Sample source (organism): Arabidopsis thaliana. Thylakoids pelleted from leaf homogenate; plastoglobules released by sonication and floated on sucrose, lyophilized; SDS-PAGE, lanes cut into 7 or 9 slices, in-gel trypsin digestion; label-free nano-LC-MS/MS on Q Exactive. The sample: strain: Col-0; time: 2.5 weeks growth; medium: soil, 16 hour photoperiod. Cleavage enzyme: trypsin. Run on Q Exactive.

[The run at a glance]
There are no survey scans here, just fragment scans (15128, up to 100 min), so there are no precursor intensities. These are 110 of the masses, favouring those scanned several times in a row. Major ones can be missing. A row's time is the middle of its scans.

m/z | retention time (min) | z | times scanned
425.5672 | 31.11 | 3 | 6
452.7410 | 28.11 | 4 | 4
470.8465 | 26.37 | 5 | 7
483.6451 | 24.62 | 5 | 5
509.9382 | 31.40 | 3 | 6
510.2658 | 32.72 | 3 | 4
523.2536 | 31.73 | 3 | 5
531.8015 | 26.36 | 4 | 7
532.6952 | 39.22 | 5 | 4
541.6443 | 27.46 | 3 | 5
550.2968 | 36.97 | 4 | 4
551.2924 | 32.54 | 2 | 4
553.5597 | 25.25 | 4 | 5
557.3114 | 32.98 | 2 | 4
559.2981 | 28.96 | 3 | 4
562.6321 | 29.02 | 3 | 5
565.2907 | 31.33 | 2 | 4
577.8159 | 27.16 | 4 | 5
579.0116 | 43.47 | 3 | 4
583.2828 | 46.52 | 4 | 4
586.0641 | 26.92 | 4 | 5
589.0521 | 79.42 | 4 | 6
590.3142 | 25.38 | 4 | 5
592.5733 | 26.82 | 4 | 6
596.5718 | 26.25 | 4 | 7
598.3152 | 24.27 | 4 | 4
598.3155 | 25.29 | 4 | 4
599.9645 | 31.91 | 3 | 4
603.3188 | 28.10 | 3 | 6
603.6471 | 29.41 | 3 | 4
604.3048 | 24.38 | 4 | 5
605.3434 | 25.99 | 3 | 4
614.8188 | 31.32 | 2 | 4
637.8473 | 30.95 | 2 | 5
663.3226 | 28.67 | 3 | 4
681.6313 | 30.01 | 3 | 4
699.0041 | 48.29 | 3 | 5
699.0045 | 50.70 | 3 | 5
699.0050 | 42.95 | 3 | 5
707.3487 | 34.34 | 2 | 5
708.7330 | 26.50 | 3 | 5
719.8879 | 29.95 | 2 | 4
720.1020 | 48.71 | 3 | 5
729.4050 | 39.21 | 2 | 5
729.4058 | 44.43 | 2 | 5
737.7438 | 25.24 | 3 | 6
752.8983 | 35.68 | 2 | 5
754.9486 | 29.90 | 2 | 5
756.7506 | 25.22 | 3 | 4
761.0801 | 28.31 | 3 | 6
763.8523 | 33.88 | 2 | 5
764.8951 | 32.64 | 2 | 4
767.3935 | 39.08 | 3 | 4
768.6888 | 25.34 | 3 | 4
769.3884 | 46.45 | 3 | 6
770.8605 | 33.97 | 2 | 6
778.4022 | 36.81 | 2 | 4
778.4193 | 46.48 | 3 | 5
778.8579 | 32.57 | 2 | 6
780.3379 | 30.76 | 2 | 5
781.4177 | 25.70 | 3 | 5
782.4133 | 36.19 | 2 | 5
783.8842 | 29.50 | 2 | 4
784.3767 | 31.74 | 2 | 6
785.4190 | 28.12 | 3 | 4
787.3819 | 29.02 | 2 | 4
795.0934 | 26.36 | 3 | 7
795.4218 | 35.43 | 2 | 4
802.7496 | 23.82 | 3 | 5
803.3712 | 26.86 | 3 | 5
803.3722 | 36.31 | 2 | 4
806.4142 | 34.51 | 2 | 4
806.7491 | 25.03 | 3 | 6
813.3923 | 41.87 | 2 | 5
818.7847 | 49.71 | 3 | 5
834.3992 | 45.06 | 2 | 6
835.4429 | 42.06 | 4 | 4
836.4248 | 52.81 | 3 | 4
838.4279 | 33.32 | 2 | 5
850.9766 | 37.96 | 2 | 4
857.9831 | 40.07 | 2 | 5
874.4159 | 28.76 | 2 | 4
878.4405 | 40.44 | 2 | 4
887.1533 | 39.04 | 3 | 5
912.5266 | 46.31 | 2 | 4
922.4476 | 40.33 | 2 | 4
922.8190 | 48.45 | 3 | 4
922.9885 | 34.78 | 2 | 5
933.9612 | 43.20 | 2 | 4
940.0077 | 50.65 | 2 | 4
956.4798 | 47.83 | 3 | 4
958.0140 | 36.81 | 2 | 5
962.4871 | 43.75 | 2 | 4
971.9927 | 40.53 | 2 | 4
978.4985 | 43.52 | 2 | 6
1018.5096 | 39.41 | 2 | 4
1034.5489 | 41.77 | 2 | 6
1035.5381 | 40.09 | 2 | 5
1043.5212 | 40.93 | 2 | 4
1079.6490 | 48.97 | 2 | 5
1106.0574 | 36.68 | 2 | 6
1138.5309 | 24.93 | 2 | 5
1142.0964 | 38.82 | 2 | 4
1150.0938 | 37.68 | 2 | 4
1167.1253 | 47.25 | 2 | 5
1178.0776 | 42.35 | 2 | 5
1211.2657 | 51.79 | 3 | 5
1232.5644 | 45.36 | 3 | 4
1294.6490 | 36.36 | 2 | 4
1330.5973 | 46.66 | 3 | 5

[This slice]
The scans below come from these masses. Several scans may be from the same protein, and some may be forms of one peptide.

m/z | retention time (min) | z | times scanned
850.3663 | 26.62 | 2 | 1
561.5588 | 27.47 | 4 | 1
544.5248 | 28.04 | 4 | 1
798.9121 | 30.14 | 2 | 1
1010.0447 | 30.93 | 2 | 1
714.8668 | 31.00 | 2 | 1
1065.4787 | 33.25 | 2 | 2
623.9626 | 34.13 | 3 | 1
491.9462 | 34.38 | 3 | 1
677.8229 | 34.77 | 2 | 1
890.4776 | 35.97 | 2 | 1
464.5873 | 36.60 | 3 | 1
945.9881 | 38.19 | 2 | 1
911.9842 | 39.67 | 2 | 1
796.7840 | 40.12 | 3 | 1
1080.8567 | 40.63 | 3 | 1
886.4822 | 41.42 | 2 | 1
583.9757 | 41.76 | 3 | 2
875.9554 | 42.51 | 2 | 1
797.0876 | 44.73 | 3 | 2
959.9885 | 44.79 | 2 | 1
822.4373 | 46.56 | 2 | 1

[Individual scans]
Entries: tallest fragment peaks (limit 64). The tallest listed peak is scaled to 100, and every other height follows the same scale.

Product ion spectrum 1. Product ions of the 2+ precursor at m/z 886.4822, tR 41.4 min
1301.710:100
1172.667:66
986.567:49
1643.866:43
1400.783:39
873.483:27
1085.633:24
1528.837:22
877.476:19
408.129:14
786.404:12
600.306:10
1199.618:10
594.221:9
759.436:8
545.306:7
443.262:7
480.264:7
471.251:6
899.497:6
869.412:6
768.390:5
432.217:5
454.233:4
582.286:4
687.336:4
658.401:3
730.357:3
Top hit: KDQVESVINTIIEGAR (confidence 99%)
Fragment assignments:
- y4, 432.217
- y5, 545.306
- y6, 658.401
- y7, 759.436
- y8, 873.483
- y9, 986.567
- y10, 1085.633
- y11, 1172.667
- y12, 1301.710
- y13, 1400.783
- y14, 1528.837
- y15, 1643.866
- b4, 471.251
- b5, 600.306
- b6, 687.336
- b7, 786.404
- b8, 899.497
- b4-NH3, 454.233
- b5-H2O, 582.286
- b7-H2O, 768.390
- a4, 443.262
- precursor-H2O++, 877.476

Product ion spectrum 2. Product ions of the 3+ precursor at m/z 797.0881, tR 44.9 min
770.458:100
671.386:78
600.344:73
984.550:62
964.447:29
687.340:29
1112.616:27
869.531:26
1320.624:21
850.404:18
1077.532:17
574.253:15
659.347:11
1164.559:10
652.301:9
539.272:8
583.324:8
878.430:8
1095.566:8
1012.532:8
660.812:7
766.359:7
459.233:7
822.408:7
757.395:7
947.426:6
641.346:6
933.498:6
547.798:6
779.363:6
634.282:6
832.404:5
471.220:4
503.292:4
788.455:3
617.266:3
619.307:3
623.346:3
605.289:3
Top hit: SIPTIM(ox)DIYNLQDVVAPSQLR (confidence 90%)
Fragment assignments:
- y4, 503.292
- y5, 600.344
- y6, 671.386
- y7, 770.458
- y8, 869.531
- y9, 984.550
- y10, 1112.616
- b6, 659.347
- b10, 1164.559
- y5-NH3, 583.324
- y10-NH3, 1095.566
- y10-H2O++, 547.798
- int NLQD, 471.220
- int PTIM(ox)D, 574.253
- int PTIM(ox)DI, 687.340

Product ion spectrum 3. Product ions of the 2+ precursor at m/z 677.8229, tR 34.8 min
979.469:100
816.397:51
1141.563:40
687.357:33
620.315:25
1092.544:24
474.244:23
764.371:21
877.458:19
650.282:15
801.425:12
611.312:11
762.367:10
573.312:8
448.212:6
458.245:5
Top hit: DFLYENVANNR (confidence 99%)
Fragment assignments:
- y4, 474.244
- y5, 573.312
- y6, 687.357
- y7, 816.397
- y8, 979.469
- y9, 1092.544
- y10++, 620.315
- y10-H2O++, 611.312
- b5-H2O, 650.282

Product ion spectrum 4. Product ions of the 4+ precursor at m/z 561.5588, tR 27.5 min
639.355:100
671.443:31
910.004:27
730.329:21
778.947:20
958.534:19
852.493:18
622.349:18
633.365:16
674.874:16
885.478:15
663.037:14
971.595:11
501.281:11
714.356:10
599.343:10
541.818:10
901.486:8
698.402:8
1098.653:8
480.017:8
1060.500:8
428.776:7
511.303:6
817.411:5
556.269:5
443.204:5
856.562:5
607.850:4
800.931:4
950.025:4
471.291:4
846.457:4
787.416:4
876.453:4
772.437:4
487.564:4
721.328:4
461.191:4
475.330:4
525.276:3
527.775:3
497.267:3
Top hit: GQAAPDFTLKDQN(deam)GKPVSLKK (confidence 98%)
Fragment assignments:
- y4, 475.330
- y6, 671.443
- y8, 856.562
- y9, 971.595
- y11++, 607.850
- y14++, 778.947
- y15++, 852.493
- y16++, 910.004
- y17++, 958.534
- y17+++, 639.355
- y18+++, 663.037
- y10-NH3++, 541.818
- y11-NH3++, 599.343
- y16-NH3++, 901.486
- y17-NH3++, 950.025
- b17-NH3++, 876.453

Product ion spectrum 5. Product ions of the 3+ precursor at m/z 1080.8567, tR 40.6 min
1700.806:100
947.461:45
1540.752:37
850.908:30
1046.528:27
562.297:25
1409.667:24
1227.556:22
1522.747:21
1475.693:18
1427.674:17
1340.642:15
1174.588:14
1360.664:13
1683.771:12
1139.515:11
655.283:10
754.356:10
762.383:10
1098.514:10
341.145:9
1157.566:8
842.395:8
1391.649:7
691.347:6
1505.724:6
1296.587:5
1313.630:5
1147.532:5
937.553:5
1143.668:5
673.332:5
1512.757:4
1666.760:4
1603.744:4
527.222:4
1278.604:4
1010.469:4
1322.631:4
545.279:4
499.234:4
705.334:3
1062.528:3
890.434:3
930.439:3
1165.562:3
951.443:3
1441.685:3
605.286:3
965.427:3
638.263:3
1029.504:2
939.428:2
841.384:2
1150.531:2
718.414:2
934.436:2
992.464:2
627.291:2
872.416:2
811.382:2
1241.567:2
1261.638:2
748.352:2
Top hit: VYTDETNKFEISIPQDWQVGQAEPNGFK (confidence 99%)
Fragment assignments:
- y5, 562.297
- y6, 691.347
- y7, 762.383
- y8, 890.434
- y9, 947.461
- y10, 1046.528
- y11, 1174.588
- y12, 1360.664
- y13, 1475.693
- y14, 1603.744
- y15, 1700.806
- y15++, 850.908
- b8, 951.443
- b9, 1098.514
- b10, 1227.556
- b11, 1340.642
- b12, 1427.674
- b13, 1540.752
- y5-NH3, 545.279
- y6-H2O, 673.332
- y9-NH3, 930.439
- y10-NH3, 1029.504
- y11-NH3, 1157.566
- y15-NH3, 1683.771
- y15-NH3++, 842.395
- b11-H2O, 1322.631
- b12-H2O, 1409.667
- b12-H2O++, 705.334
- b13-H2O, 1522.747
- a13, 1512.757
- int PQD, 341.145
- int PQDW, 527.222
- int PQDWQ, 655.283
- int PQDWQV, 754.356

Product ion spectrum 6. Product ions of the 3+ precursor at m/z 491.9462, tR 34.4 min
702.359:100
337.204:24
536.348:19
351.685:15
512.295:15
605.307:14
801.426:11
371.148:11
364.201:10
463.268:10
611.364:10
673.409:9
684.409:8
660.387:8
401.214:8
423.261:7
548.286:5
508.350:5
Top hit: unassigned

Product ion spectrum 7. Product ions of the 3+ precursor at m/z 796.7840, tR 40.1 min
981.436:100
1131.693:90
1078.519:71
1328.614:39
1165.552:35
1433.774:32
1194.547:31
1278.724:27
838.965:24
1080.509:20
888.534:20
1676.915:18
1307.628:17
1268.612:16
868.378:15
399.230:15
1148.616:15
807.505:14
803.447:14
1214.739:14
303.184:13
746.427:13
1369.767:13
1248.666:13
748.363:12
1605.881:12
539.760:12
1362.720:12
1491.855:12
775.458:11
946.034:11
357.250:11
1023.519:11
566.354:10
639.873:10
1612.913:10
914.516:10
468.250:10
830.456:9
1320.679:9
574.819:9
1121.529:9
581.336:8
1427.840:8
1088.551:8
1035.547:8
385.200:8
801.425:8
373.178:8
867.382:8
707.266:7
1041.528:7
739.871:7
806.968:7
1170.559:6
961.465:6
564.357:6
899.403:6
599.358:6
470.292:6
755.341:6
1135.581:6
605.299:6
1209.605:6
Top hit: LLGDVTIANGGVM(ox)PNIHSLLLPK (confidence 90%)
Fragment assignments:
- y3, 357.250
- y7, 807.505
- y10, 1131.693
- y10++, 566.354
- y11, 1278.724
- y11++, 639.873
- y14, 1491.855
- y14++, 746.427
- y15, 1605.881
- y15++, 803.447
- y16, 1676.915
- y16++, 838.965
- y18++, 946.034
- b4, 399.230
- y11-CH4SO, 1214.739
- y14-CH4SO, 1427.840
- y16-CH4SO++, 806.968
- y16-NH3++, 830.456
- b6-H2O, 581.336
- precursor-CH4SO+++, 775.458

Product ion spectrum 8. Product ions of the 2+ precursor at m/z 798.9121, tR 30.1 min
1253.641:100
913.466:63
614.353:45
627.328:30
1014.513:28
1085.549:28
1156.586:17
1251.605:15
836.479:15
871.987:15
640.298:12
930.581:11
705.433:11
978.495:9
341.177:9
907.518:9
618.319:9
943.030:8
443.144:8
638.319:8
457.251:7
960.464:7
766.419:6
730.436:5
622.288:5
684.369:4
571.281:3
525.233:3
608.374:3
Top hit: TEIPAATPSDPQLKE (confidence 90%)
Fragment assignments:
- y5, 614.353
- y8, 913.466
- y9, 1014.513
- y10, 1085.549
- y11, 1156.586
- y12, 1253.641
- y12++, 627.328
- y12-H2O++, 618.319
- int PSDPQ, 525.233
- int PSDPQL, 638.319

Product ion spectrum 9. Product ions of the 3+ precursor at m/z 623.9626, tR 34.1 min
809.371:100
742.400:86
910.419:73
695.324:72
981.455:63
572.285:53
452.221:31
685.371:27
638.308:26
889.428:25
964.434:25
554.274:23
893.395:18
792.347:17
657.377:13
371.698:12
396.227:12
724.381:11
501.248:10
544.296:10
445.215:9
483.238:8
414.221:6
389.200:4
Top hit: HLYSAIGM(ox)ATNGWYNR (confidence 99%)
Fragment assignments:
- y3, 452.221
- y4, 638.308
- y5, 695.324
- y6, 809.371
- y7, 910.419
- y8, 981.455
- b3, 414.221
- b4, 501.248
- b5, 572.285
- b6, 685.371
- b7, 742.400
- b7++, 371.698
- b8, 889.428
- b8++, 445.215
- y6-NH3, 792.347
- y7-NH3, 893.395
- y8-NH3, 964.434
- b4-H2O, 483.238
- b5-H2O, 554.274
- b7-H2O, 724.381
- a6, 657.377

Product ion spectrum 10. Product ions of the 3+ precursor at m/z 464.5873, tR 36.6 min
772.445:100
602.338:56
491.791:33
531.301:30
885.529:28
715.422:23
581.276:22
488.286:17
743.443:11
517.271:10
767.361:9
Top hit: FFDPLGLAGK(cam)NR (confidence 70%); alternatively anything else (confidence 30%)
Fragment assignments:
- y4, 531.301
- y5, 602.338
- y6, 715.422
- y7, 772.445
- y8, 885.529
- y9++, 491.791

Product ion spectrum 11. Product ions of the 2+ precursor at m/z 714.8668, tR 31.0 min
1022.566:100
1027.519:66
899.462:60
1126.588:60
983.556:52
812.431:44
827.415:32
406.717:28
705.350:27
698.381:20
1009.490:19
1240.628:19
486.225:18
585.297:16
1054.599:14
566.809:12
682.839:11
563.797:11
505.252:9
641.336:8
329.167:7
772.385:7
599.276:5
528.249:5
Top hit: none found

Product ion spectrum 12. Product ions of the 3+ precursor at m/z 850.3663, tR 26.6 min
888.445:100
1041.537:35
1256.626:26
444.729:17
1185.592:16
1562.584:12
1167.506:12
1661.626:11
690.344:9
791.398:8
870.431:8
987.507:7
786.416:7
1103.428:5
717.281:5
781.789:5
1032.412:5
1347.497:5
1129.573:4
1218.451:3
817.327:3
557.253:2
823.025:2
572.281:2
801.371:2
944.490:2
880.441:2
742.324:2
Top hit: SQDDDDDKLGNDDEVPTTQEQGK (confidence 90%)
Fragment assignments:
- y6, 690.344
- y7, 791.398
- y8, 888.445
- y8++, 444.729
- y9, 987.507
- y21++, 1167.506
- b9, 1032.412
- b13++, 717.281
- b14, 1562.584
- b14++, 781.789
- b15, 1661.626
- y8-H2O, 870.431

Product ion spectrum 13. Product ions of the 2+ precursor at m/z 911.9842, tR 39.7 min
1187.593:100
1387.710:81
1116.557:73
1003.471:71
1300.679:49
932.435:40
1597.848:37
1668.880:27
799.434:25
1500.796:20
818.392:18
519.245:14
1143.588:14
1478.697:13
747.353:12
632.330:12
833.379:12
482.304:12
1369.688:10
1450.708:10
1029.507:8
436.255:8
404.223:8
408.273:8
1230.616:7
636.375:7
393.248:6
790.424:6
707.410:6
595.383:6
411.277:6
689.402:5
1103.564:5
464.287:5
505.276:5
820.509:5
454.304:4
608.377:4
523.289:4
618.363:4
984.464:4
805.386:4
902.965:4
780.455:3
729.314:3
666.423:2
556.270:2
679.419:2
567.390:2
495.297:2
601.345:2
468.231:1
Top hit: no peptide assigned

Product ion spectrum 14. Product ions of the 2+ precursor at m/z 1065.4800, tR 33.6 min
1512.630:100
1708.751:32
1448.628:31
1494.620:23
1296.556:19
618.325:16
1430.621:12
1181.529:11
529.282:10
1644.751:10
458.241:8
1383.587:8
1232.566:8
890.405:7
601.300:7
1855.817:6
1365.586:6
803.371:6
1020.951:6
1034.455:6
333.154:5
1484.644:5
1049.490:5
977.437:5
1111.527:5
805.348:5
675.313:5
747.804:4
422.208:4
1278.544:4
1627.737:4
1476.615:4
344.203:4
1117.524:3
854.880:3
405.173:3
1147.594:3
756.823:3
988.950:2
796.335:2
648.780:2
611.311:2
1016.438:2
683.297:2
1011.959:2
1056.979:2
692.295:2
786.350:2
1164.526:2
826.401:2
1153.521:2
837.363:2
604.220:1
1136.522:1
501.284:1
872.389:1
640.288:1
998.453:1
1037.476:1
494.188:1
Top hit: KAQEAM(ox)QSSGFDSEPVFNAA (confidence 99%)
Fragment assignments:
- y4, 422.208
- y6, 618.325
- y11, 1153.521
- b6, 675.313
- b7, 803.371
- b8, 890.405
- b9, 977.437
- b10, 1034.455
- b11, 1181.529
- b12, 1296.556
- b12++, 648.780
- b13, 1383.587
- b13++, 692.295
- b14, 1512.630
- b14++, 756.823
- b15++, 805.348
- b16, 1708.751
- b16++, 854.880
- b17, 1855.817
- b19++, 1020.951
- y6-NH3, 601.300
- b7-NH3, 786.350
- b8-H2O, 872.389
- b10-H2O, 1016.438
- b11-CH4SO, 1117.524
- b12-H2O, 1278.544
- b13-H2O, 1365.586
- b13-H2O++, 683.297
- b14-CH4SO, 1448.628
- b14-H2O, 1494.620
- b15-H2O++, 796.335
- b16-CH4SO, 1644.751
- a14, 1484.644
- int FNA, 333.154
- int PVFN, 458.241
- int PVFNA, 529.282

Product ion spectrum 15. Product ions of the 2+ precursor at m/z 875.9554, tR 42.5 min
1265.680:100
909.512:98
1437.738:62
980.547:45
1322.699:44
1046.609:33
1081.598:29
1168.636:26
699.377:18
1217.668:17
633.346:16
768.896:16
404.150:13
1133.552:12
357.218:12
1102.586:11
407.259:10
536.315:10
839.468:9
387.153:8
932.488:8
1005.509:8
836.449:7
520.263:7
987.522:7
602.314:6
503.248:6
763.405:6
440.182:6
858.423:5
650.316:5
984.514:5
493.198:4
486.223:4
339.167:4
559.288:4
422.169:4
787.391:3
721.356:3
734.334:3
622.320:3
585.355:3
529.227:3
Top hit: VDVN(deam)GPSTAPIYEFLK (confidence 90%)
Fragment assignments:
- y3, 407.259
- y4, 536.315
- y5, 699.377
- y7, 909.512
- y8, 980.547
- y9, 1081.598
- y10, 1168.636
- y11, 1265.680
- y11++, 633.346
- y12, 1322.699
- y13, 1437.738
- y14++, 768.896
- b5, 486.223
- int DVN(deam)G, 387.153
- int YEF, 440.182
- int PIYEFL, 763.405

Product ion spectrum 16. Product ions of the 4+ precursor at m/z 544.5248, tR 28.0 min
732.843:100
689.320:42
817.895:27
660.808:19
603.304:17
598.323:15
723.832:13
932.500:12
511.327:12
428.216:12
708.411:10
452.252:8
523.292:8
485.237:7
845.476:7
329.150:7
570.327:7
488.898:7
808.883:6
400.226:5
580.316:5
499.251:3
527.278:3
Top hit: AGAEVIGISGDDSASHK(cam)AFASK (confidence 55%); alternatively AGAEVIGISGDDSASH(cam)KAFASK (confidence 15%); alternatively anything else (confidence 30%)
Fragment assignments (first sequence):
- y4, 452.252
- y5, 523.292
- y6, 708.411
- y7, 845.476
- y8, 932.500
- y11++, 603.304
- y12++, 660.808
- y13++, 689.320
- y14++, 732.843
- y14+++, 488.898
- y16++, 817.895
- b4, 329.150
- b5, 428.216
- b7, 598.323
- y14-H2O++, 723.832
- y16-H2O++, 808.883
- b7-H2O, 580.316
- a7, 570.327

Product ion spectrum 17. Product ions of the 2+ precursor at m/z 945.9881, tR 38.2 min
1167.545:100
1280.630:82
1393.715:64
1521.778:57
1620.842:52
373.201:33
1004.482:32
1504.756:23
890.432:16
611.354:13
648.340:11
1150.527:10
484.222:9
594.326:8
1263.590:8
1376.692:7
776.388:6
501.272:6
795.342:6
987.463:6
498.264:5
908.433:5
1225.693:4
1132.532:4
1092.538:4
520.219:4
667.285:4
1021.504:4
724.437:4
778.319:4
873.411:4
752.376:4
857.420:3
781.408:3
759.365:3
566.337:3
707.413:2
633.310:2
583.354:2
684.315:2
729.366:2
Top hit: NGVVQLIYNNQFQPEK (confidence 99%)
Fragment assignments:
- y4, 501.272
- y5, 648.340
- y6, 776.388
- y7, 890.432
- y8, 1004.482
- y9, 1167.545
- y10, 1280.630
- y11, 1393.715
- y12, 1521.778
- y13, 1620.842
- b5, 498.264
- b6, 611.354
- b7, 724.437
- y6-NH3, 759.365
- y7-NH3, 873.411
- y8-NH3, 987.463
- y9-NH3, 1150.527
- y10-NH3, 1263.590
- y11-NH3, 1376.692
- y12-NH3, 1504.756
- y12-H2O++, 752.376
- b6-NH3, 594.326
- b7-NH3, 707.413
- a6, 583.354
- int YNNQ, 520.219

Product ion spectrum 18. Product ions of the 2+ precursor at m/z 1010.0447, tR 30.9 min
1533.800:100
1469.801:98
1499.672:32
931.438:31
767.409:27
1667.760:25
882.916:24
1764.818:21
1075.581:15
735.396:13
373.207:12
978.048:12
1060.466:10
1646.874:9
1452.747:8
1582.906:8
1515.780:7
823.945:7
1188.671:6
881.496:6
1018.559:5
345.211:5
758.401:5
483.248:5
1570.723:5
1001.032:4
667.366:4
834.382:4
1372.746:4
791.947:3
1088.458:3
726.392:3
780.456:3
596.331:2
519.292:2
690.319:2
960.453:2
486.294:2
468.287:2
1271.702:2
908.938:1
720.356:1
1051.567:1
Top hit: ASTIIPTM(ox)IGHTIAIHNGR (confidence 99%)
Fragment assignments:
- y4, 483.248
- y5, 596.331
- y6, 667.366
- y7, 780.456
- y8, 881.496
- y9, 1018.559
- y10, 1075.581
- y11, 1188.671
- y14, 1533.800
- y14++, 767.409
- y15, 1646.874
- y15++, 823.945
- b4, 373.207
- b5, 486.294
- y12-CH4SO, 1271.702
- y13-CH4SO, 1372.746
- y14-CH4SO, 1469.801
- y14-H2O, 1515.780
- y14-H2O++, 758.401
- y15-CH4SO++, 791.947
- b5-H2O, 468.287
- precursor-CH4SO++, 978.048
- precursor-H2O++, 1001.032

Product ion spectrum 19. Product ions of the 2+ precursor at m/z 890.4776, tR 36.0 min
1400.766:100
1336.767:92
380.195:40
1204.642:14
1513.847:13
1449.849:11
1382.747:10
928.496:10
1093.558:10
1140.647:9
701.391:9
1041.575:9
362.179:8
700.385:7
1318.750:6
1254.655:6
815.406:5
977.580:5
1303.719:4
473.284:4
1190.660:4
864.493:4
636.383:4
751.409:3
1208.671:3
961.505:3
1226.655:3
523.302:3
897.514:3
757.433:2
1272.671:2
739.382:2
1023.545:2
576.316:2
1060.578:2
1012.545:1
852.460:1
Top hit: EHLPVYIIDLM(ox)VGHK (confidence 99%)
Fragment assignments:
- y6, 700.385
- y7, 815.406
- y8, 928.496
- y9, 1041.575
- y10, 1204.642
- y11, 1303.719
- y12, 1400.766
- y13, 1513.847
- y13++, 757.433
- b3, 380.195
- b5, 576.316
- b6, 739.382
- b7, 852.460
- y5-CH4SO, 523.302
- y6-CH4SO, 636.383
- y7-CH4SO, 751.409
- y8-CH4SO, 864.493
- y9-CH4SO, 977.580
- y10-CH4SO, 1140.647
- y12-CH4SO, 1336.767
- y12-H2O, 1382.747
- y13-CH4SO, 1449.849
- b3-H2O, 362.179
- int PVYIID, 701.391

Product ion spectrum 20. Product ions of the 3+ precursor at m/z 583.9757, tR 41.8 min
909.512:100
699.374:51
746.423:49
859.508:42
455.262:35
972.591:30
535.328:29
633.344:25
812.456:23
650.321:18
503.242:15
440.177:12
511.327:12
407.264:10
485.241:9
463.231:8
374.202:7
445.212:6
Compared with scan 15, this peptide measures about 0.99 Da lighter. The peaks in common include that scan's y3, y5, y7 and y11++. Shifted by that mass: scan 15's b5 to 485.241.
Top hit: VDVNGPSTAPIYEFLK (confidence 90%)
Fragment assignments:
- y3, 407.264
- y5, 699.374
- y6, 812.456
- y7, 909.512
- y7++, 455.262
- y11++, 633.344
- b5, 485.241
- int PIYEF, 650.321

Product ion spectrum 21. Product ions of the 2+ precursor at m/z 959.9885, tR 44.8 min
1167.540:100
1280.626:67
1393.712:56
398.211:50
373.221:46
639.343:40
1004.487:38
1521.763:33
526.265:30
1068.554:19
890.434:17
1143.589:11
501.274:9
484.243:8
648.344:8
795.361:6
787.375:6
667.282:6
Relative to scan 17, this peptide measures about 28.00 Da heavier. The peaks in common include scan 17's y4, y5, y7, y8, y9, y10, y11 and y12. Moved by the same mass: that scan's b5 to 526.265, b6 to 639.343.
Top hit: (fo)-NGVVQLIYNNQFQPEK (confidence 85%); alternatively anything else (confidence 15%)
Fragment assignments:
- y4, 501.274
- y5, 648.344
- y7, 890.434
- y8, 1004.487
- y9, 1167.540
- y10, 1280.626
- y11, 1393.712
- y12, 1521.763
- b4, 398.211
- b5, 526.265
- b6, 639.343
- b10, 1143.589
- y4-NH3, 484.243

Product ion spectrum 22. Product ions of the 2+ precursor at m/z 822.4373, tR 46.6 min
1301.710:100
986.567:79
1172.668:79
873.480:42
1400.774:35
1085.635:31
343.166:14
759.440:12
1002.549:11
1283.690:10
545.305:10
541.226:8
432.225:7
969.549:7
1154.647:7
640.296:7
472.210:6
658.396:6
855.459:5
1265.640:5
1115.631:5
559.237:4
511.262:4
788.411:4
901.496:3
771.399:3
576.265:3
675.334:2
Compared with scan 1, the neutral mass is about 128.09 Da lighter. Shared peaks include that scan's y6, y7, y8, y9, y10, y11, y12 and y13. Moved by the same mass: that scan's b4 to 343.166 (b3 here), b5 to 472.210 (b4 here), b6 to 559.237 (b5 here), b8 to 771.399 (b7 here).
Top hit: DQVESVINTIIEGAR (confidence 99%)
Fragment assignments:
- y4, 432.225
- y5, 545.305
- y6, 658.396
- y7, 759.440
- y8, 873.480
- y9, 986.567
- y10, 1085.635
- y11, 1172.668
- y12, 1301.710
- y13, 1400.774
- b3, 343.166
- b4, 472.210
- b5, 559.237
- b7, 771.399
- y8-H2O, 855.459
- y9-NH3, 969.549
- y11-H2O, 1154.647
- y12-H2O, 1283.690
- b5-H2O, 541.226
- b6-H2O, 640.296

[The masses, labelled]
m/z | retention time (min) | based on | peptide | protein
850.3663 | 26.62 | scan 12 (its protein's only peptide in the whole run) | SQDDDDDKLGNDDEVPTTQEQGK | 1-acyl-sn-glycerol-3-phosphate acyltransferase (Q8S9I8) (rests on one peptide)
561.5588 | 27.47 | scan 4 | GQAAPDFTLKDQN(deam)GKPVSLKK | PRXQ
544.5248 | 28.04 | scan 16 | AGAEVIGISGDDSASHK(cam)AFASK (uncertain) | PRXQ, if the peptide is right
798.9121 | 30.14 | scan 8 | TEIPAATPSDPQLKE | At5g52840
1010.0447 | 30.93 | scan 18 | ASTIIPTM(ox)IGHTIAIHNGR | rps19
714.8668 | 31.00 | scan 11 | not assigned | -
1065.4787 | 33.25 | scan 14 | KAQEAM(ox)QSSGFDSEPVFNAA | CAS
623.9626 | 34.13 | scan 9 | HLYSAIGM(ox)ATNGWYNR | PPD3
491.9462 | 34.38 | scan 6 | not assigned | -
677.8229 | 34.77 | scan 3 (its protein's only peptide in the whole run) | DFLYENVANNR | At1g52590 (rests on one peptide)
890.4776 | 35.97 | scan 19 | EHLPVYIIDLM(ox)VGHK | rps19
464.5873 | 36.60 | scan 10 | FFDPLGLAGK(cam)NR (uncertain) | Chlorophyll a-b binding protein, chloroplastic (A0A654EA44), if the peptide is right
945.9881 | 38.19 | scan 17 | NGVVQLIYNNQFQPEK | PRXQ
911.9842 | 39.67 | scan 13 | not assigned | -
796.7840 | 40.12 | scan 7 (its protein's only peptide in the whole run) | LLGDVTIANGGVM(ox)PNIHSLLLPK | At3g20670 (rests on one peptide)
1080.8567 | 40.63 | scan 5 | VYTDETNKFEISIPQDWQVGQAEPNGFK | PPD3
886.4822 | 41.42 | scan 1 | KDQVESVINTIIEGAR | GLB1
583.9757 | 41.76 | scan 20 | VDVNGPSTAPIYEFLK | GPX1
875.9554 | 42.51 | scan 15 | VDVN(deam)GPSTAPIYEFLK | GPX1
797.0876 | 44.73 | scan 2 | SIPTIM(ox)DIYNLQDVVAPSQLR | At3g12260
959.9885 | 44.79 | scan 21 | (fo)-NGVVQLIYNNQFQPEK | PRXQ
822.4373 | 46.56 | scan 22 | DQVESVINTIIEGAR | GLB1

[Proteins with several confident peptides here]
- Scans 1 and 22: 2 peptides of Nitrogen regulatory protein P-II homolog (GLB1, Q9ZST4). These scans cover residues 141-156 of its 196 residues.
- Scans 4, 17 and 21: 2 peptides of Peroxiredoxin Q, chloroplastic (PRXQ, Q9LU86). These scans cover residues 72-92 and 189-204 of its 216 residues. Scan 16 may belong here too.
- Scans 5 and 9: 2 peptides of PsbP domain-containing protein 3, chloroplastic (PPD3, Q9S720). These scans cover residues 90-117 and 202-217 of its 247 residues.
- Scans 18 and 19: 2 peptides of Small ribosomal subunit protein uS19c (rps19, P56808). These scans cover residues 37-70 of its 92 residues.